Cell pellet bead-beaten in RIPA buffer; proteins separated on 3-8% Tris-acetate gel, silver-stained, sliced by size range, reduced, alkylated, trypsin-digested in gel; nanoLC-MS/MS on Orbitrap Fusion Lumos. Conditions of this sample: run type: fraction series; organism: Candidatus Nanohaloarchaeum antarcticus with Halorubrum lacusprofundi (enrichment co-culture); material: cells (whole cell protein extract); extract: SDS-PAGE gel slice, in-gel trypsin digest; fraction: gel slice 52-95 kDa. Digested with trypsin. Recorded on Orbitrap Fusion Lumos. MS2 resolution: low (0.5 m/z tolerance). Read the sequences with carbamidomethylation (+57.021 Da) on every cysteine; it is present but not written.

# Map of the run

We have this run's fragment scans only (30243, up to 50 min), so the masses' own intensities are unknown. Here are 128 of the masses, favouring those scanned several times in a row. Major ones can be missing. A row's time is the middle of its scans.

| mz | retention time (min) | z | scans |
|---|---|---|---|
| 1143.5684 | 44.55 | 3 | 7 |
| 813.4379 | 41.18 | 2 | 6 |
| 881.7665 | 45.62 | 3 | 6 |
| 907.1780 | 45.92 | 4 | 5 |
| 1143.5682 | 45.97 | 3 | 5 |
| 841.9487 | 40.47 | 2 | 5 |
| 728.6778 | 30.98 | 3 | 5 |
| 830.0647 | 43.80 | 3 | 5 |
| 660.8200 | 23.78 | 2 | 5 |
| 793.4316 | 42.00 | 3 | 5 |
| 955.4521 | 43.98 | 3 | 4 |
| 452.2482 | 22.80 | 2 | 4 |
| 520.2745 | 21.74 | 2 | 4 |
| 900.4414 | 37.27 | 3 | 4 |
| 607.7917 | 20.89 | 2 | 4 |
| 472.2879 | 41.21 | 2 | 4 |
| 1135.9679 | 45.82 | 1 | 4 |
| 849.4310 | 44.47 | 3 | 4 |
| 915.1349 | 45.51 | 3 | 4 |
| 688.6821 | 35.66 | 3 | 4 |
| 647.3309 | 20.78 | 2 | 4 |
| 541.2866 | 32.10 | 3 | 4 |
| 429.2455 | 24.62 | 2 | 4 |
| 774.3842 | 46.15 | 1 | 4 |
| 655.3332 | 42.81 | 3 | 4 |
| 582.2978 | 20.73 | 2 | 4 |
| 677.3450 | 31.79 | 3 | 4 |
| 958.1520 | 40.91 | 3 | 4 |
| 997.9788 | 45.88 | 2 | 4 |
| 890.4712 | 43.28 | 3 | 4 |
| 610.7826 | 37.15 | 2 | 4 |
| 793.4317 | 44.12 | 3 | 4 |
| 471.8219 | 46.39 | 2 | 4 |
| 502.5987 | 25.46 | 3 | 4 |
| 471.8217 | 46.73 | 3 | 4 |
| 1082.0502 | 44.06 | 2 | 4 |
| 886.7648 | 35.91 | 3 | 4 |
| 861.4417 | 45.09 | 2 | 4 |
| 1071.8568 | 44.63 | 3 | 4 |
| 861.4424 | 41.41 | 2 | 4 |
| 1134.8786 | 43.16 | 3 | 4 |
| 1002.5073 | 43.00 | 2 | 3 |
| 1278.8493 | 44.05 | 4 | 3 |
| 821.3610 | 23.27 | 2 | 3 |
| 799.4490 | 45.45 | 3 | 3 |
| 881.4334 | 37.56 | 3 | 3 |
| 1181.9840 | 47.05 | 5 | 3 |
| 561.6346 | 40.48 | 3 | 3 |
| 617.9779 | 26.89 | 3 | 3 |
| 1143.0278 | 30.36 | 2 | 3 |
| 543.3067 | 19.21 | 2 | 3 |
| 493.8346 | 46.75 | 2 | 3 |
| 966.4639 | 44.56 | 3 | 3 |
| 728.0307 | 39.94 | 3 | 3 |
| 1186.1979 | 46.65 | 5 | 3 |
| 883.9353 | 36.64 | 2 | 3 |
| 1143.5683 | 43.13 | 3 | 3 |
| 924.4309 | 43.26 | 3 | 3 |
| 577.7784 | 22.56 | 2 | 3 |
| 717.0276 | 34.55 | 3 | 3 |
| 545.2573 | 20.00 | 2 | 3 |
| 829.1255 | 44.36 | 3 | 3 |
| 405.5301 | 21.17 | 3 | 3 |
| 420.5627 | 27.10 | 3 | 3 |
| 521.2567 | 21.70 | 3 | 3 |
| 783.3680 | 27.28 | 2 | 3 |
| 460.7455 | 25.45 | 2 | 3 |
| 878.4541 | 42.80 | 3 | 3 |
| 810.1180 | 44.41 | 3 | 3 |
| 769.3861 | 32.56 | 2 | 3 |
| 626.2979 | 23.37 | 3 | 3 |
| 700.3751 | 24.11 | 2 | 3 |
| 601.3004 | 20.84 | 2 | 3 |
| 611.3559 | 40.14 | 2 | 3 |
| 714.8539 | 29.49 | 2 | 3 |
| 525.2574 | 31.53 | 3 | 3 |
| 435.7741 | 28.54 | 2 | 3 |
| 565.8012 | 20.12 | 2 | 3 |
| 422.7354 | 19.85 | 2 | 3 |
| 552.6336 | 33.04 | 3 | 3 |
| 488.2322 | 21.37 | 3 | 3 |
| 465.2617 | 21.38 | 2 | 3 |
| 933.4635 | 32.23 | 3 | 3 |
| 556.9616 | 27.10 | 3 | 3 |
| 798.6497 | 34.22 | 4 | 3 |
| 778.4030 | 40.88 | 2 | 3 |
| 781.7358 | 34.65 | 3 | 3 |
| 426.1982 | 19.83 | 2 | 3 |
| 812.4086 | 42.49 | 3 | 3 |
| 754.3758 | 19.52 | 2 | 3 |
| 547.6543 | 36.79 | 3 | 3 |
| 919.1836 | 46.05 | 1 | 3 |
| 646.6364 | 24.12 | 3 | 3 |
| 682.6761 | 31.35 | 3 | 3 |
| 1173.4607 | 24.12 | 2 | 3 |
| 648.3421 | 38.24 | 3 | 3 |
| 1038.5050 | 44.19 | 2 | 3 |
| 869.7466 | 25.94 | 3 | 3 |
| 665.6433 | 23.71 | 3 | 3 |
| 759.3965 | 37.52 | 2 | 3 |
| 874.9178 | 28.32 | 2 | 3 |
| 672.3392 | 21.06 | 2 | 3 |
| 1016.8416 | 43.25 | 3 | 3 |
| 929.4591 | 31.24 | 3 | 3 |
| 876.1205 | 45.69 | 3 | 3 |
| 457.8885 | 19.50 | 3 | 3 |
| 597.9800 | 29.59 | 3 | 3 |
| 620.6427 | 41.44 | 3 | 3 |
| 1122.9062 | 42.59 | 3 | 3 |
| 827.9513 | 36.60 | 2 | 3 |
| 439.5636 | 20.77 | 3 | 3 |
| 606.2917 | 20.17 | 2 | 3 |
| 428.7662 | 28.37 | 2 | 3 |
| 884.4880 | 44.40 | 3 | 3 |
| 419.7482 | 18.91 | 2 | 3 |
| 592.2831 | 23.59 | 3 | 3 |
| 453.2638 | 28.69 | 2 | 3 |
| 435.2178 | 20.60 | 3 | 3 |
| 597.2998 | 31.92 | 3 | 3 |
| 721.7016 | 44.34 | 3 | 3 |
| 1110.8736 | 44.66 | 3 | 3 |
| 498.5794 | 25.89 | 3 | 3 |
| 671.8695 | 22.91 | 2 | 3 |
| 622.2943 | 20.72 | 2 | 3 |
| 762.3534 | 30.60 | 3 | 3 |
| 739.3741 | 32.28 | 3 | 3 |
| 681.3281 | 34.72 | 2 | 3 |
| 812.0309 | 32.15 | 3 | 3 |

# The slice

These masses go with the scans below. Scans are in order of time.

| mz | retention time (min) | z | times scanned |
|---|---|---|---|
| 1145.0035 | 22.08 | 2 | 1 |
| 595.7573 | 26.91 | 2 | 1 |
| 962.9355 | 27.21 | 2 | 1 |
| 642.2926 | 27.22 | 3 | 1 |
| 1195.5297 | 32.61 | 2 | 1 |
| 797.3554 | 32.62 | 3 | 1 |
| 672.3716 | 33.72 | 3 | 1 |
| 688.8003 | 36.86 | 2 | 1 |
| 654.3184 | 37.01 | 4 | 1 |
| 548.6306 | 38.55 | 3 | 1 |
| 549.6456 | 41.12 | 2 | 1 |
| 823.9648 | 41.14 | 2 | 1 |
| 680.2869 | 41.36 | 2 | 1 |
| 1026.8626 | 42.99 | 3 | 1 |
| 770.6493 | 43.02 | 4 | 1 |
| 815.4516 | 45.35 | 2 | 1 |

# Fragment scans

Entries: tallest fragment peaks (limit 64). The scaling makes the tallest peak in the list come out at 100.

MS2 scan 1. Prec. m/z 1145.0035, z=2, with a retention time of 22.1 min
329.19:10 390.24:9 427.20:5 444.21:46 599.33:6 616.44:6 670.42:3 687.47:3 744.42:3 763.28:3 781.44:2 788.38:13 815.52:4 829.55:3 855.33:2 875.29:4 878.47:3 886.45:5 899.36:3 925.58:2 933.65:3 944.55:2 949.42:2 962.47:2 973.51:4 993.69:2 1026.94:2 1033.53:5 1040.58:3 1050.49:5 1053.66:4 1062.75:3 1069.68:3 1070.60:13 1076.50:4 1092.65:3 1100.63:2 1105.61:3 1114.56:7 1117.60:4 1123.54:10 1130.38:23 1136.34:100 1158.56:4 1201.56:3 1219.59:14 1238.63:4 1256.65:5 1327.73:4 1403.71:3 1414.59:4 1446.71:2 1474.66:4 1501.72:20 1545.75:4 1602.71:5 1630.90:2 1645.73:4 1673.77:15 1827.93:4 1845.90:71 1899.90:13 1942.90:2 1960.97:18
Match: RGDDGSAESSADAPSAAGAPESAGR
Est. probability: 99%
What each peak is: 1136.34 (prec-H2O^2) | 1845.90 (y21) | 444.21 (b4) | 1130.38 (b12-H2O) | 1501.72 (y17) | 1960.97 (y22) | 1673.77 (b19) | 1219.59 (b13) | 1899.90 (b21) | 788.38 (b8) | 1070.60 (y12) | 329.19 (b3) | 1123.54 (y13-H2O) | 390.24 (y4) | 599.33 (y6-NH3) | 616.44 (y6) | 1033.53 (b11) | 1602.71 (b18) | 886.45 (y10) | 427.20 (b4-NH3) | 1256.65 (y14) | 1645.73 (a19) | 1238.63 (y14-H2O) | 1053.66 (y12-NH3) | 1474.66 (b16) | 1545.75 (b17) | 973.51 (y11) | 815.52 (y9) | 875.29 (b9) | 1327.73 (y15) | 1414.59 (y16) | 1827.93 (y21-H2O) | 1201.56 (b13-H2O) | 687.47 (y7) | 744.42 (y8) | 1403.71 (b15) | 670.42 (y7-NH3) | 944.55 (b10-H2O) | 962.47 (b10) | 1942.90 (y22-H2O) | 1630.90 (y18) | 1446.71 (a16)

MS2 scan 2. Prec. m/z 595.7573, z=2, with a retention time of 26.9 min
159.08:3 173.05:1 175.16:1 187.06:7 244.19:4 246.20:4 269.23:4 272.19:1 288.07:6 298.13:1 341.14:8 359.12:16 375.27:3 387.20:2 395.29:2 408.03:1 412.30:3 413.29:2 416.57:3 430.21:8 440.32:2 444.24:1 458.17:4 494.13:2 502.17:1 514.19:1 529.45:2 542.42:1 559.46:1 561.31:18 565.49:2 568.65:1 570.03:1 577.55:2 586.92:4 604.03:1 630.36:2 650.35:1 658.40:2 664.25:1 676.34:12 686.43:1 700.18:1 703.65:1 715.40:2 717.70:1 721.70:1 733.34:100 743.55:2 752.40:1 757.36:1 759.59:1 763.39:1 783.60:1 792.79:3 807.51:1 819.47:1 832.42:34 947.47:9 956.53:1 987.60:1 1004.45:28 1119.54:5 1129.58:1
Match: ADGDVGDWEAR
Est. probability: 99%
What each peak is: 733.34 (y6) | 832.42 (y7) | 1004.45 (y9) | 561.31 (y4) | 359.12 (b4) | 676.34 (y5) | 947.47 (y8) | 341.14 (b4-H2O) | 430.21 (a5) | 187.06 (b2) | 1119.54 (y10) | 246.20 (y2) | 586.92 (prec-H2O^2) | 244.19 (b3) | 458.17 (b5) | 375.27 (y3) | 715.40 (y6-H2O) | 630.36 (b7)

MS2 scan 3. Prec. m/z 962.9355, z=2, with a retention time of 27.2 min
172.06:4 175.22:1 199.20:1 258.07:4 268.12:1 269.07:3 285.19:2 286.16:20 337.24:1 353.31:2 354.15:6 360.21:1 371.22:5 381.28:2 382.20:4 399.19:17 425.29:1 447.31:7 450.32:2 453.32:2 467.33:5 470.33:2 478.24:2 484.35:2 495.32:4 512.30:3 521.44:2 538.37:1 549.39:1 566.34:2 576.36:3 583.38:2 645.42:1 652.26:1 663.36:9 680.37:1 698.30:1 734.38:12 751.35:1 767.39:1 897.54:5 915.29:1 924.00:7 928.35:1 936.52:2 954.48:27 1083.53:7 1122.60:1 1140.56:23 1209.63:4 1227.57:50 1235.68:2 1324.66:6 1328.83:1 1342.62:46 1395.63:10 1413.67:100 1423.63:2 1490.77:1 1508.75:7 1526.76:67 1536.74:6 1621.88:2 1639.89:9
Match: NGNIIADSGEGYASESNAR
Est. probability: 99%
What each peak is: 1413.67 (y14) | 1526.76 (y15) | 1227.57 (y12) | 1342.62 (y13) | 1140.56 (y11) | 286.16 (b3) | 399.19 (b4) | 734.38 (y7) | 1395.63 (y14-H2O) | 1639.89 (y16) | 663.36 (y6) | 447.31 (y4) | 1083.53 (y10) | 1508.75 (y15-H2O) | 1324.66 (y13-H2O) | 897.54 (y8) | 371.22 (a4) | 382.20 (b4-NH3) | 1209.63 (y12-H2O) | 258.07 (a3) | 495.32 (b5-NH3) | 172.06 (b2) | 269.07 (b3-NH3) | 576.36 (y5) | 512.30 (b5) | 566.34 (b6-NH3) | 1621.88 (y16-H2O) | 583.38 (b6) | 381.28 (b4-H2O) | 936.52 (y9-H2O) | 680.37 (b7-H2O) | 175.22 (y1) | 268.12 (b3-H2O) | 360.21 (y3) | 767.39 (b8-H2O)

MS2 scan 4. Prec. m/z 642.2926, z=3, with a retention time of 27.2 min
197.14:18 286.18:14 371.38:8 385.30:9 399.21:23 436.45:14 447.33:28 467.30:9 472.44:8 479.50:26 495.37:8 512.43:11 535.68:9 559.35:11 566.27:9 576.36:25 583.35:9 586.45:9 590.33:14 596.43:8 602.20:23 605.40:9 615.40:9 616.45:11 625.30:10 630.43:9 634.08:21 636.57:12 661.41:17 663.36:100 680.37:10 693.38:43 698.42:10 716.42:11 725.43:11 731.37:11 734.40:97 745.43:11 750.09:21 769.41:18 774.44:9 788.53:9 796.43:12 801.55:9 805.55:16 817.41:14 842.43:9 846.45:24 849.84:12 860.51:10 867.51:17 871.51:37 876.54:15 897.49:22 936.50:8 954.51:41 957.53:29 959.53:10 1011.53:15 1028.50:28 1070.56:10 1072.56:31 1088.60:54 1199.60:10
The same neutral mass as scan 3, in a different charge state and at about the same time. Recurring here: that scan's b4, b5, b6, y4, y5, y6, y7 and y8.
Match: NGNIIADSGEGYASESNAR
Est. probability: 99%
What each peak is: 663.36 (y6) | 734.40 (y7) | 954.51 (y9) | 447.33 (y4) | 1028.50 (b11) | 576.36 (y5) | 399.21 (b4) | 897.49 (y8) | 286.18 (b3) | 636.57 (prec-H2O^3) | 512.43 (b5) | 716.42 (y7-H2O) | 559.35 (y5-NH3) | 680.37 (b7-H2O) | 698.42 (b7) | 583.35 (b6) | 774.44 (b16-H2O^2) | 842.43 (b9) | 936.50 (y9-H2O) | 596.43 (b12^2) | 371.38 (a4)

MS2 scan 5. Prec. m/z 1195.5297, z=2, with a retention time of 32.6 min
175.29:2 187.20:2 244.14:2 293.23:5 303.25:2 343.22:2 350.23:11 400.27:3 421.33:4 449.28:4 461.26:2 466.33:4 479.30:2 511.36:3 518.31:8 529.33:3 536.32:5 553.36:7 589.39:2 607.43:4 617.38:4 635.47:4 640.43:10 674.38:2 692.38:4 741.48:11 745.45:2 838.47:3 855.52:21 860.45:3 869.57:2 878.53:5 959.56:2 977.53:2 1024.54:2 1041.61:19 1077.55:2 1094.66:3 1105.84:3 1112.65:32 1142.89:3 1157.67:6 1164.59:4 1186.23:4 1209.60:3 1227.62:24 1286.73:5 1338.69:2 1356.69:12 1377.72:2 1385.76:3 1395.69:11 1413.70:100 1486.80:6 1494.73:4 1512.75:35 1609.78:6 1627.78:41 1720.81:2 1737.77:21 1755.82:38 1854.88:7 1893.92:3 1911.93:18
Match: SVYEGVQDVGEDAWNTSSYQR
Est. probability: 99%
What each peak is: 1413.70 (y12) | 1627.78 (y14) | 1755.82 (y15) | 1512.75 (y13) | 1112.65 (y9) | 1227.62 (y10) | 855.52 (y7) | 1737.77 (y15-H2O) | 1041.61 (y8) | 1911.93 (y17) | 1356.69 (y11) | 741.48 (y6) | 1395.69 (y12-H2O) | 350.23 (b3) | 640.43 (y5) | 518.31 (b5-H2O) | 553.36 (y4) | 1854.88 (y16) | 1609.78 (y14-H2O) | 466.33 (y3) | 617.38 (b6-H2O) | 607.43 (a6) | 635.47 (b6) | 1494.73 (y13-H2O) | 449.28 (y3-NH3) | 1893.92 (y17-H2O) | 860.45 (b8-H2O) | 1094.66 (y9-H2O) | 838.47 (y7-NH3) | 1209.60 (y10-H2O) | 303.25 (y2) | 461.26 (b4-H2O) | 959.56 (b9-H2O) | 1024.54 (y8-NH3) | 479.30 (b4) | 175.29 (y1) | 745.45 (b7-H2O) | 1338.69 (y11-H2O) | 187.20 (b2) | 977.53 (b9)

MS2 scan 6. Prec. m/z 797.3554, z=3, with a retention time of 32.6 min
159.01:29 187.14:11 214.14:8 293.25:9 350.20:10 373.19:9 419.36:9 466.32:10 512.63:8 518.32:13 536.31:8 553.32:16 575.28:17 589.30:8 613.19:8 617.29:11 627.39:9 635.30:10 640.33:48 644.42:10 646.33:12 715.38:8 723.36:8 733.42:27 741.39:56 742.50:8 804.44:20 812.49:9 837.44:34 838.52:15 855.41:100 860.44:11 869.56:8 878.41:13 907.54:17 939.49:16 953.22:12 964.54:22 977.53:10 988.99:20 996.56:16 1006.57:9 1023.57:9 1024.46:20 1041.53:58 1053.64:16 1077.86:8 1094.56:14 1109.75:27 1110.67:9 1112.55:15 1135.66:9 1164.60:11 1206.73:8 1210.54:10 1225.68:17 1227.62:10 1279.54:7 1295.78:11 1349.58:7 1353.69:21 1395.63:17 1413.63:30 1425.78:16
Same neutral mass as scan 5, in a different charge state and at about the same time. The peaks in common include that scan's y4, y5, y6, y7, y8, y9, y10 and y12.
Match: SVYEGVQDVGEDAWNTSSYQR
Est. probability: 99%
What each peak is: 855.41 (y7) | 1041.53 (y8) | 741.39 (y6) | 640.33 (y5) | 837.44 (y7-H2O) | 1413.63 (y12) | 1024.46 (y8-NH3) | 1395.63 (y12-H2O) | 553.32 (y4) | 838.52 (y7-H2O M+1) | 1112.55 (y9) | 1094.56 (y9-H2O) | 878.41 (b8 or y15^2) | 860.44 (b8-H2O) | 617.29 (b6-H2O) | 187.14 (b2) | 1227.62 (y10) | 350.20 (b3) | 977.53 (b9) | 635.30 (b6) | 1210.54 (y10-NH3) | 466.32 (y3) | 1023.57 (y8-H2O) | 742.50 (y6 M+1) | 536.31 (b5) | 869.56 (y15-H2O^2) | 723.36 (y6-H2O) | 1349.58 (b13)

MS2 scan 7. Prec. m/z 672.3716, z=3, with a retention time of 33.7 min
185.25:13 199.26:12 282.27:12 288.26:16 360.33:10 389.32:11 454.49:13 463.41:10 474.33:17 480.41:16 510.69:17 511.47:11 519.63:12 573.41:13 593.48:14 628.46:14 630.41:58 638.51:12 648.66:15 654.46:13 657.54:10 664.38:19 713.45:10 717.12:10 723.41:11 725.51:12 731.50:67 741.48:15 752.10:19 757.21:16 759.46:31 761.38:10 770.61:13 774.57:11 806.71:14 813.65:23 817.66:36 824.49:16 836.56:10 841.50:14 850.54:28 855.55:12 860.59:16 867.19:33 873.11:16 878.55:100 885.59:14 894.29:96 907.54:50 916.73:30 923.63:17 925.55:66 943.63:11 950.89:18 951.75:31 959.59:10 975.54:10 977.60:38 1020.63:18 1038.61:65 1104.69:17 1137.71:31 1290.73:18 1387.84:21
Match: IAEADKPVTIVFTGVNGVGK
Est. probability: 90%
What each peak is: 878.55 (y9) | 731.50 (y8) | 925.55 (b9) | 1038.61 (b10) | 630.41 (y7) | 977.60 (y10) | 951.75 (y19^2) | 1137.71 (b11) | 1387.84 (y14) | 1290.73 (y13) | 1020.63 (b10-H2O) | 474.33 (y5) | 860.59 (y9-H2O) | 480.41 (y10-H2O^2) | 824.49 (b8) | 628.46 (b6) | 573.41 (y6) | 185.25 (b2) | 725.51 (b7) | 463.41 (b9^2) | 959.59 (y10-H2O) | 360.33 (y4)

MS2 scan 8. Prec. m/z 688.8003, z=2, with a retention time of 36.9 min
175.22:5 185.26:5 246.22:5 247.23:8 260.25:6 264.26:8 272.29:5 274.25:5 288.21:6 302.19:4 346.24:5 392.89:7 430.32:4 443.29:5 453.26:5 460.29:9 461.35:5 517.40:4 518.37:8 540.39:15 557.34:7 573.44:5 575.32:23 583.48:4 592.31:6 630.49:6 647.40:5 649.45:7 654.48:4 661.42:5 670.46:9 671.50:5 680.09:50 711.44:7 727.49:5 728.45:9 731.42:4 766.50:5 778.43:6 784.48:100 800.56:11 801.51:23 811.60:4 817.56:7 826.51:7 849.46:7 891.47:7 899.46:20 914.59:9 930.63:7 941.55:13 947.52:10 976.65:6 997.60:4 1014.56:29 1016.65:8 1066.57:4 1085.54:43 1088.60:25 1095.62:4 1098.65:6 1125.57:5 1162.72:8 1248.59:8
Match: QYADDPFSFMR
Est. probability: 99%
What each peak is: 784.48 (y6) | 680.09 (prec-H2O^2) | 1085.54 (y9) | 1014.56 (y8) | 575.32 (b5-H2O) | 899.46 (y7) | 540.39 (y4) | 460.29 (b4-H2O) | 670.46 (y5-NH3) | 1248.59 (y10) | 264.26 (a2) | 392.89 (y6^2) | 288.21 (y2-H2O) | 346.24 (b3-NH3) | 274.25 (b2-H2O) | 453.26 (y3) | 175.22 (y1) | 766.50 (y6-H2O)

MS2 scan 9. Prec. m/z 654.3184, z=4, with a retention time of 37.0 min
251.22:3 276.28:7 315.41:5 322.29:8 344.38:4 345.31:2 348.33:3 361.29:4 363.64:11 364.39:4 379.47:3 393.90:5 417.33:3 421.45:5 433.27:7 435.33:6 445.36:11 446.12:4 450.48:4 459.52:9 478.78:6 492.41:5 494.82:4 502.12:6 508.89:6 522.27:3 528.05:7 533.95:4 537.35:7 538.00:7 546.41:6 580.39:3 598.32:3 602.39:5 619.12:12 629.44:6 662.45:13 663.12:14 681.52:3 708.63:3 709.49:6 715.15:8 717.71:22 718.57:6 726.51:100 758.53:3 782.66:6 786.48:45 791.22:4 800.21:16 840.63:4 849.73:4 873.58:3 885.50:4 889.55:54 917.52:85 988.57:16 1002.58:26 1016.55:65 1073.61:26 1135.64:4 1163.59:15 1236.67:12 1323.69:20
Match: SQDRDIAMVFQSYALYPHMSVR
Est. probability: 99%
What each peak is: 726.51 (y6 or y12^2) | 917.52 (b8) | 1016.55 (b9) | 889.55 (y7) | 786.48 (b7) | 1073.61 (y9) | 1002.58 (y8) | 1323.69 (y11) | 800.21 (y13^2) | 988.57 (a9) | 1163.59 (b10) | 662.45 (y11^2) | 619.12 (y10^2) | 1236.67 (y10) | 363.64 (y6^2) | 445.36 (y7^2) | 459.52 (b8^2) | 537.35 (y9^2) | 508.89 (b9^2) | 629.44 (y5) | 709.49 (y6-NH3) | 492.41 (y4) | 602.39 (b5) | 393.90 (b7^2) | 361.29 (y3) | 1135.64 (a10) | 849.73 (y14^2)

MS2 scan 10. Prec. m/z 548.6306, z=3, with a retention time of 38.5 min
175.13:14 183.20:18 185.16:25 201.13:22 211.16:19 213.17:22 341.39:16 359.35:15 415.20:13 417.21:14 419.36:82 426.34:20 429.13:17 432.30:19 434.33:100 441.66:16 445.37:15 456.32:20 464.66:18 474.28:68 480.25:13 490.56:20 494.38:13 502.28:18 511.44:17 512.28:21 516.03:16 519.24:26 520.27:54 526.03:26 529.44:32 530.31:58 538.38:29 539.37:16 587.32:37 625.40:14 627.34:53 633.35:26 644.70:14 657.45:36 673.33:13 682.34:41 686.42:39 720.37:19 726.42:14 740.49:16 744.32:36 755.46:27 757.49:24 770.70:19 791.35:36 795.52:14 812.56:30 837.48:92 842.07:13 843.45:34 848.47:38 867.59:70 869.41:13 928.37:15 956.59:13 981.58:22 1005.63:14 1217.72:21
Match: no reliable match

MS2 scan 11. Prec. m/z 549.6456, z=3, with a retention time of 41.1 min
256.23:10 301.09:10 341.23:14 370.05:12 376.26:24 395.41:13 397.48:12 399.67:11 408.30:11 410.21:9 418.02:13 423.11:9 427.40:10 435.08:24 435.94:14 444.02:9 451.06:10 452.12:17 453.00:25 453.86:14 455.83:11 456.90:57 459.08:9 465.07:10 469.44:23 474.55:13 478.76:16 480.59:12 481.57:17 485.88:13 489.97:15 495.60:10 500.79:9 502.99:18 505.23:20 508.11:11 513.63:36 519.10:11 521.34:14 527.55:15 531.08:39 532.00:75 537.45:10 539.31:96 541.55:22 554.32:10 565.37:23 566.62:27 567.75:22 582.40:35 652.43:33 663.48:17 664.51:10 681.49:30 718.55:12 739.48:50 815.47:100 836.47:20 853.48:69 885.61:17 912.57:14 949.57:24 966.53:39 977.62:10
Match: QLLNIVINSLYSNR
Est. probability: 99%
What each peak is: 539.31 (y4) | 853.48 (y7) | 739.48 (y6) | 966.53 (y8) | 582.40 (b5) | 652.43 (y5) | 681.49 (b6) | 376.26 (y3) | 565.37 (b5-NH3) | 663.48 (b6-H2O) | 521.34 (y4-H2O) | 427.40 (y7^2) | 977.62 (b9-H2O)

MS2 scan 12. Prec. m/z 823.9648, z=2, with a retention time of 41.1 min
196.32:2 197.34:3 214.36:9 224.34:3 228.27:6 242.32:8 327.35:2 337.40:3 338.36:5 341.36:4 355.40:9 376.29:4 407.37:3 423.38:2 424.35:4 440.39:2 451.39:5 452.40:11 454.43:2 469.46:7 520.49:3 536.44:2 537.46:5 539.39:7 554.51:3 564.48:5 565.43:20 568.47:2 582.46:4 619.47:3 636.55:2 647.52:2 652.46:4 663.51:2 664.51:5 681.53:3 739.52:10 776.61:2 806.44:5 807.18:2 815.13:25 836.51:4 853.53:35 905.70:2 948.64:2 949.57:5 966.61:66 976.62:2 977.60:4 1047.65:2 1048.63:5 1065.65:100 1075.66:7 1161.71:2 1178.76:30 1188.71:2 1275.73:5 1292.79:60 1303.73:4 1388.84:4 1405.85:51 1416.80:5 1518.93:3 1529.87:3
Same neutral mass as scan 11, in a different charge state and at about the same time. Recurring here: that scan's b5, b6, y3, y4, y5, y6, y7 and y8.
Match: QLLNIVINSLYSNR
Est. probability: 99%
What each peak is: 1065.65 (y9) | 966.61 (y8) | 1292.79 (y11) | 1405.85 (y12) | 853.53 (y7) | 1178.76 (y10) | 815.13 (prec-H2O^2) | 565.43 (b5-NH3) | 452.40 (b4-NH3) | 739.52 (y6) | 214.36 (a2) | 355.40 (b3) | 242.32 (b2) | 469.46 (b4) | 539.39 (y4) | 451.39 (b4-H2O) | 1048.63 (y9-NH3) | 1275.73 (y11-NH3) | 664.51 (b6-NH3) | 338.36 (b3-NH3) | 949.57 (y8-NH3) | 564.48 (b5-H2O) | 652.46 (y5) | 1388.84 (y12-NH3) | 376.29 (y3) | 582.46 (b5) | 977.60 (b9-H2O) | 836.51 (y7-NH3) | 224.34 (b2-H2O) | 337.40 (b3-H2O) | 1518.93 (y13) | 681.53 (b6) | 554.51 (a5) | 663.51 (b6-H2O) | 776.61 (b7-H2O) | 1161.71 (y10-NH3) | 327.35 (a3) | 1047.65 (y9-H2O) | 948.64 (y8-H2O)

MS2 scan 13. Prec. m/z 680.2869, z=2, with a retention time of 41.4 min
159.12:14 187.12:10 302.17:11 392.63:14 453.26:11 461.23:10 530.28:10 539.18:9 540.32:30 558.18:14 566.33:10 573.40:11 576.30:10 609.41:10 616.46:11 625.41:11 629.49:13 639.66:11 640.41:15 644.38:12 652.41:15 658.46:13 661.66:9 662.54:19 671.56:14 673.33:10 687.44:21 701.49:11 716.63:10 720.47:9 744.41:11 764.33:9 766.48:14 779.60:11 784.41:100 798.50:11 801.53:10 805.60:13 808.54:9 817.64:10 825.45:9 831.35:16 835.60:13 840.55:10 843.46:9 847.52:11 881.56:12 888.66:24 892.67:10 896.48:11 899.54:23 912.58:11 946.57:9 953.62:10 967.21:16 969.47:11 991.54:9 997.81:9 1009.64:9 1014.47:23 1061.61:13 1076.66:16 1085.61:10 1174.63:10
Relative to scan 8, this peptide measures about 17.03 Da lighter. Recurring here: that scan's y3, y4, y6, y7, y8 and y9.
Match: [-17.0265]-QYADDPFSFMR
Est. probability: 99%
What each peak is: 784.41 (y6) | 540.32 (y4) | 899.54 (y7) | 1014.47 (y8) | 687.44 (y5) | 558.18 (b5-H2O) | 671.56 (prec-H2O^2) | 453.26 (y3) | 1085.61 (y9) | 673.33 (b6) | 461.23 (b4) | 576.30 (b5)

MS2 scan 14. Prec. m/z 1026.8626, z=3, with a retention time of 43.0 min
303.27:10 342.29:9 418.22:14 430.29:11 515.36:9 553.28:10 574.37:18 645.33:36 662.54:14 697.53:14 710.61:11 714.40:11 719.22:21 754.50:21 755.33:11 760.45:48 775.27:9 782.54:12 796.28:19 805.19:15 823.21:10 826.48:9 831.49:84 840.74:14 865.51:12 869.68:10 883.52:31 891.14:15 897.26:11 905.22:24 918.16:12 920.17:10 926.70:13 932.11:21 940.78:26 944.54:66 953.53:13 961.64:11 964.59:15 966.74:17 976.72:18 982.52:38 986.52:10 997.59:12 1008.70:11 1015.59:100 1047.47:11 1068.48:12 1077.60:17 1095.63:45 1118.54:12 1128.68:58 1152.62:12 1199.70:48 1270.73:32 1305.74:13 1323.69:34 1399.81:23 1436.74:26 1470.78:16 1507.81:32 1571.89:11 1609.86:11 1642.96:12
Match: EHYPDLQVIGGNIATAEAAIALADAGVDGVK
Est. probability: 98%
What each peak is: 1015.59 (y11) | 831.49 (y9) | 944.54 (y10) | 1128.68 (y12) | 1199.70 (y13) | 760.45 (y8) | 1095.63 (b9) | 982.52 (b8) | 645.33 (y7) | 1323.69 (b12) | 1270.73 (y14) | 1507.81 (b14) | 883.52 (b7) | 940.78 (b18^2) | 1436.74 (b13) | 905.22 (b17^2) | 1399.81 (y15) | 754.50 (b14^2) | 574.37 (y6) | 1077.60 (b9-H2O) | 1470.78 (y16) | 805.19 (b15^2) | 418.22 (y4) | 840.74 (b16^2) | 662.54 (b12^2) | 926.70 (y20-H2O^2) | 1305.74 (b12-H2O) | 1642.96 (y18) | 1152.62 (b10) | 997.59 (y11-H2O) | 865.51 (b7-H2O) | 1068.48 (b21^2) | 430.29 (b3) | 1571.89 (y17) | 303.27 (y3) | 869.68 (y19-H2O^2)

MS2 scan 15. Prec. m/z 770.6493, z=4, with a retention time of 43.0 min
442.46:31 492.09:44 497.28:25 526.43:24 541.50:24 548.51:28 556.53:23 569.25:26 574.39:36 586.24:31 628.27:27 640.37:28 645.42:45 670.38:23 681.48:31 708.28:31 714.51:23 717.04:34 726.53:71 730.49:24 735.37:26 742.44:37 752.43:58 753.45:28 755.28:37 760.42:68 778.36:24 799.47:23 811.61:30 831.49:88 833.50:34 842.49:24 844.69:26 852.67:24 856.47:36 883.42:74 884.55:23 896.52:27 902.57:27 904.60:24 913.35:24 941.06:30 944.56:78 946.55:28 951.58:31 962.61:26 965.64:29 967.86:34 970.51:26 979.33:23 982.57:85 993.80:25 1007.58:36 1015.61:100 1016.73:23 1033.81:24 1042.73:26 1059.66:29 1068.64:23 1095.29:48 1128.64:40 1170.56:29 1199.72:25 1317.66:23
Match: EHYPDLQVIGGNIATAEAAIALADAGVDGVK selected as M+1
Est. probability: 85%
What each peak is: 1015.61 (y11) | 831.49 (y9) | 982.57 (b8) | 944.56 (y10) | 883.42 (b7) | 760.42 (y8) | 645.42 (y7) | 1128.64 (y12) | 755.28 (b6) | 574.39 (y6) | 442.46 (b7^2) | 548.51 (b9^2) | 1199.72 (y13) | 1016.73 (y11 M+1) | 884.55 (b7 M+1)

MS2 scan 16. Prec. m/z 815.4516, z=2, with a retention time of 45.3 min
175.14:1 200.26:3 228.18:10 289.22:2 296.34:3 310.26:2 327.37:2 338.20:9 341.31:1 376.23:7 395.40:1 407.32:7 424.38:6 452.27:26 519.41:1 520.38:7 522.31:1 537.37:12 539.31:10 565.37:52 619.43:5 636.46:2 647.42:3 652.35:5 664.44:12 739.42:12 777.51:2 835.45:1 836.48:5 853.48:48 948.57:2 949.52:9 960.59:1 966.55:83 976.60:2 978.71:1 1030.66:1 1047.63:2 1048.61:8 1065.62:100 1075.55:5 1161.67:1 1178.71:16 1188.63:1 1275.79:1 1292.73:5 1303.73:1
Against scan 11, the neutral mass is about 17.03 Da lighter. Recurring here: scan 11's y3, y4, y5, y6, y7 and y8. Shifted by that mass: scan 11's b5 to 565.37, b6 to 664.44.
Match: [-17.0265]-QLLNIVINSLYSNR
Est. probability: 99%
What each peak is: 1065.62 (y9) | 966.55 (y8) | 565.37 (b5) | 853.48 (y7) | 452.27 (b4) | 1178.71 (y10) | 664.44 (b6) | 537.37 (a5) | 739.42 (y6) | 539.31 (y4) | 949.52 (y8-NH3) | 338.20 (b3) | 1048.61 (y9-NH3) | 376.23 (y3) | 424.38 (a4) | 1292.73 (y11) | 652.35 (y5) | 836.48 (y7-NH3) | 647.42 (b6-NH3) | 1047.63 (y9-H2O) | 777.51 (b7) | 948.57 (y8-H2O) | 289.22 (y2) | 310.26 (a3) | 960.59 (b9-H2O) | 835.45 (y7-H2O) | 175.14 (y1)

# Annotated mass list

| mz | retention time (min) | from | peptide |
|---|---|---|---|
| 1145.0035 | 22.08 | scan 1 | RGDDGSAESSADAPSAAGAPESAGR |
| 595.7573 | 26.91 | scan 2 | ADGDVGDWEAR |
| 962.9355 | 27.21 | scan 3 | NGNIIADSGEGYASESNAR |
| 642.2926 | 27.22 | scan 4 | NGNIIADSGEGYASESNAR |
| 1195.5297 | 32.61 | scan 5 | SVYEGVQDVGEDAWNTSSYQR |
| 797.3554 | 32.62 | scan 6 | SVYEGVQDVGEDAWNTSSYQR |
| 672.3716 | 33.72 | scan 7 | IAEADKPVTIVFTGVNGVGK |
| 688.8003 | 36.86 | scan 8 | QYADDPFSFMR |
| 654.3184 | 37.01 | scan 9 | SQDRDIAMVFQSYALYPHMSVR |
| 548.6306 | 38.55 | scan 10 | unlabelled |
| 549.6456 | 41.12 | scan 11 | QLLNIVINSLYSNR |
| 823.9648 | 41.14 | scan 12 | QLLNIVINSLYSNR |
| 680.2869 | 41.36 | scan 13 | [-17.0265]-QYADDPFSFMR |
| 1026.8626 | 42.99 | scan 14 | EHYPDLQVIGGNIATAEAAIALADAGVDGVK |
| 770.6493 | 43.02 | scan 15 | EHYPDLQVIGGNIATAEAAIALADAGVDGVK selected as M+1 |
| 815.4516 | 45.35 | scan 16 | [-17.0265]-QLLNIVINSLYSNR |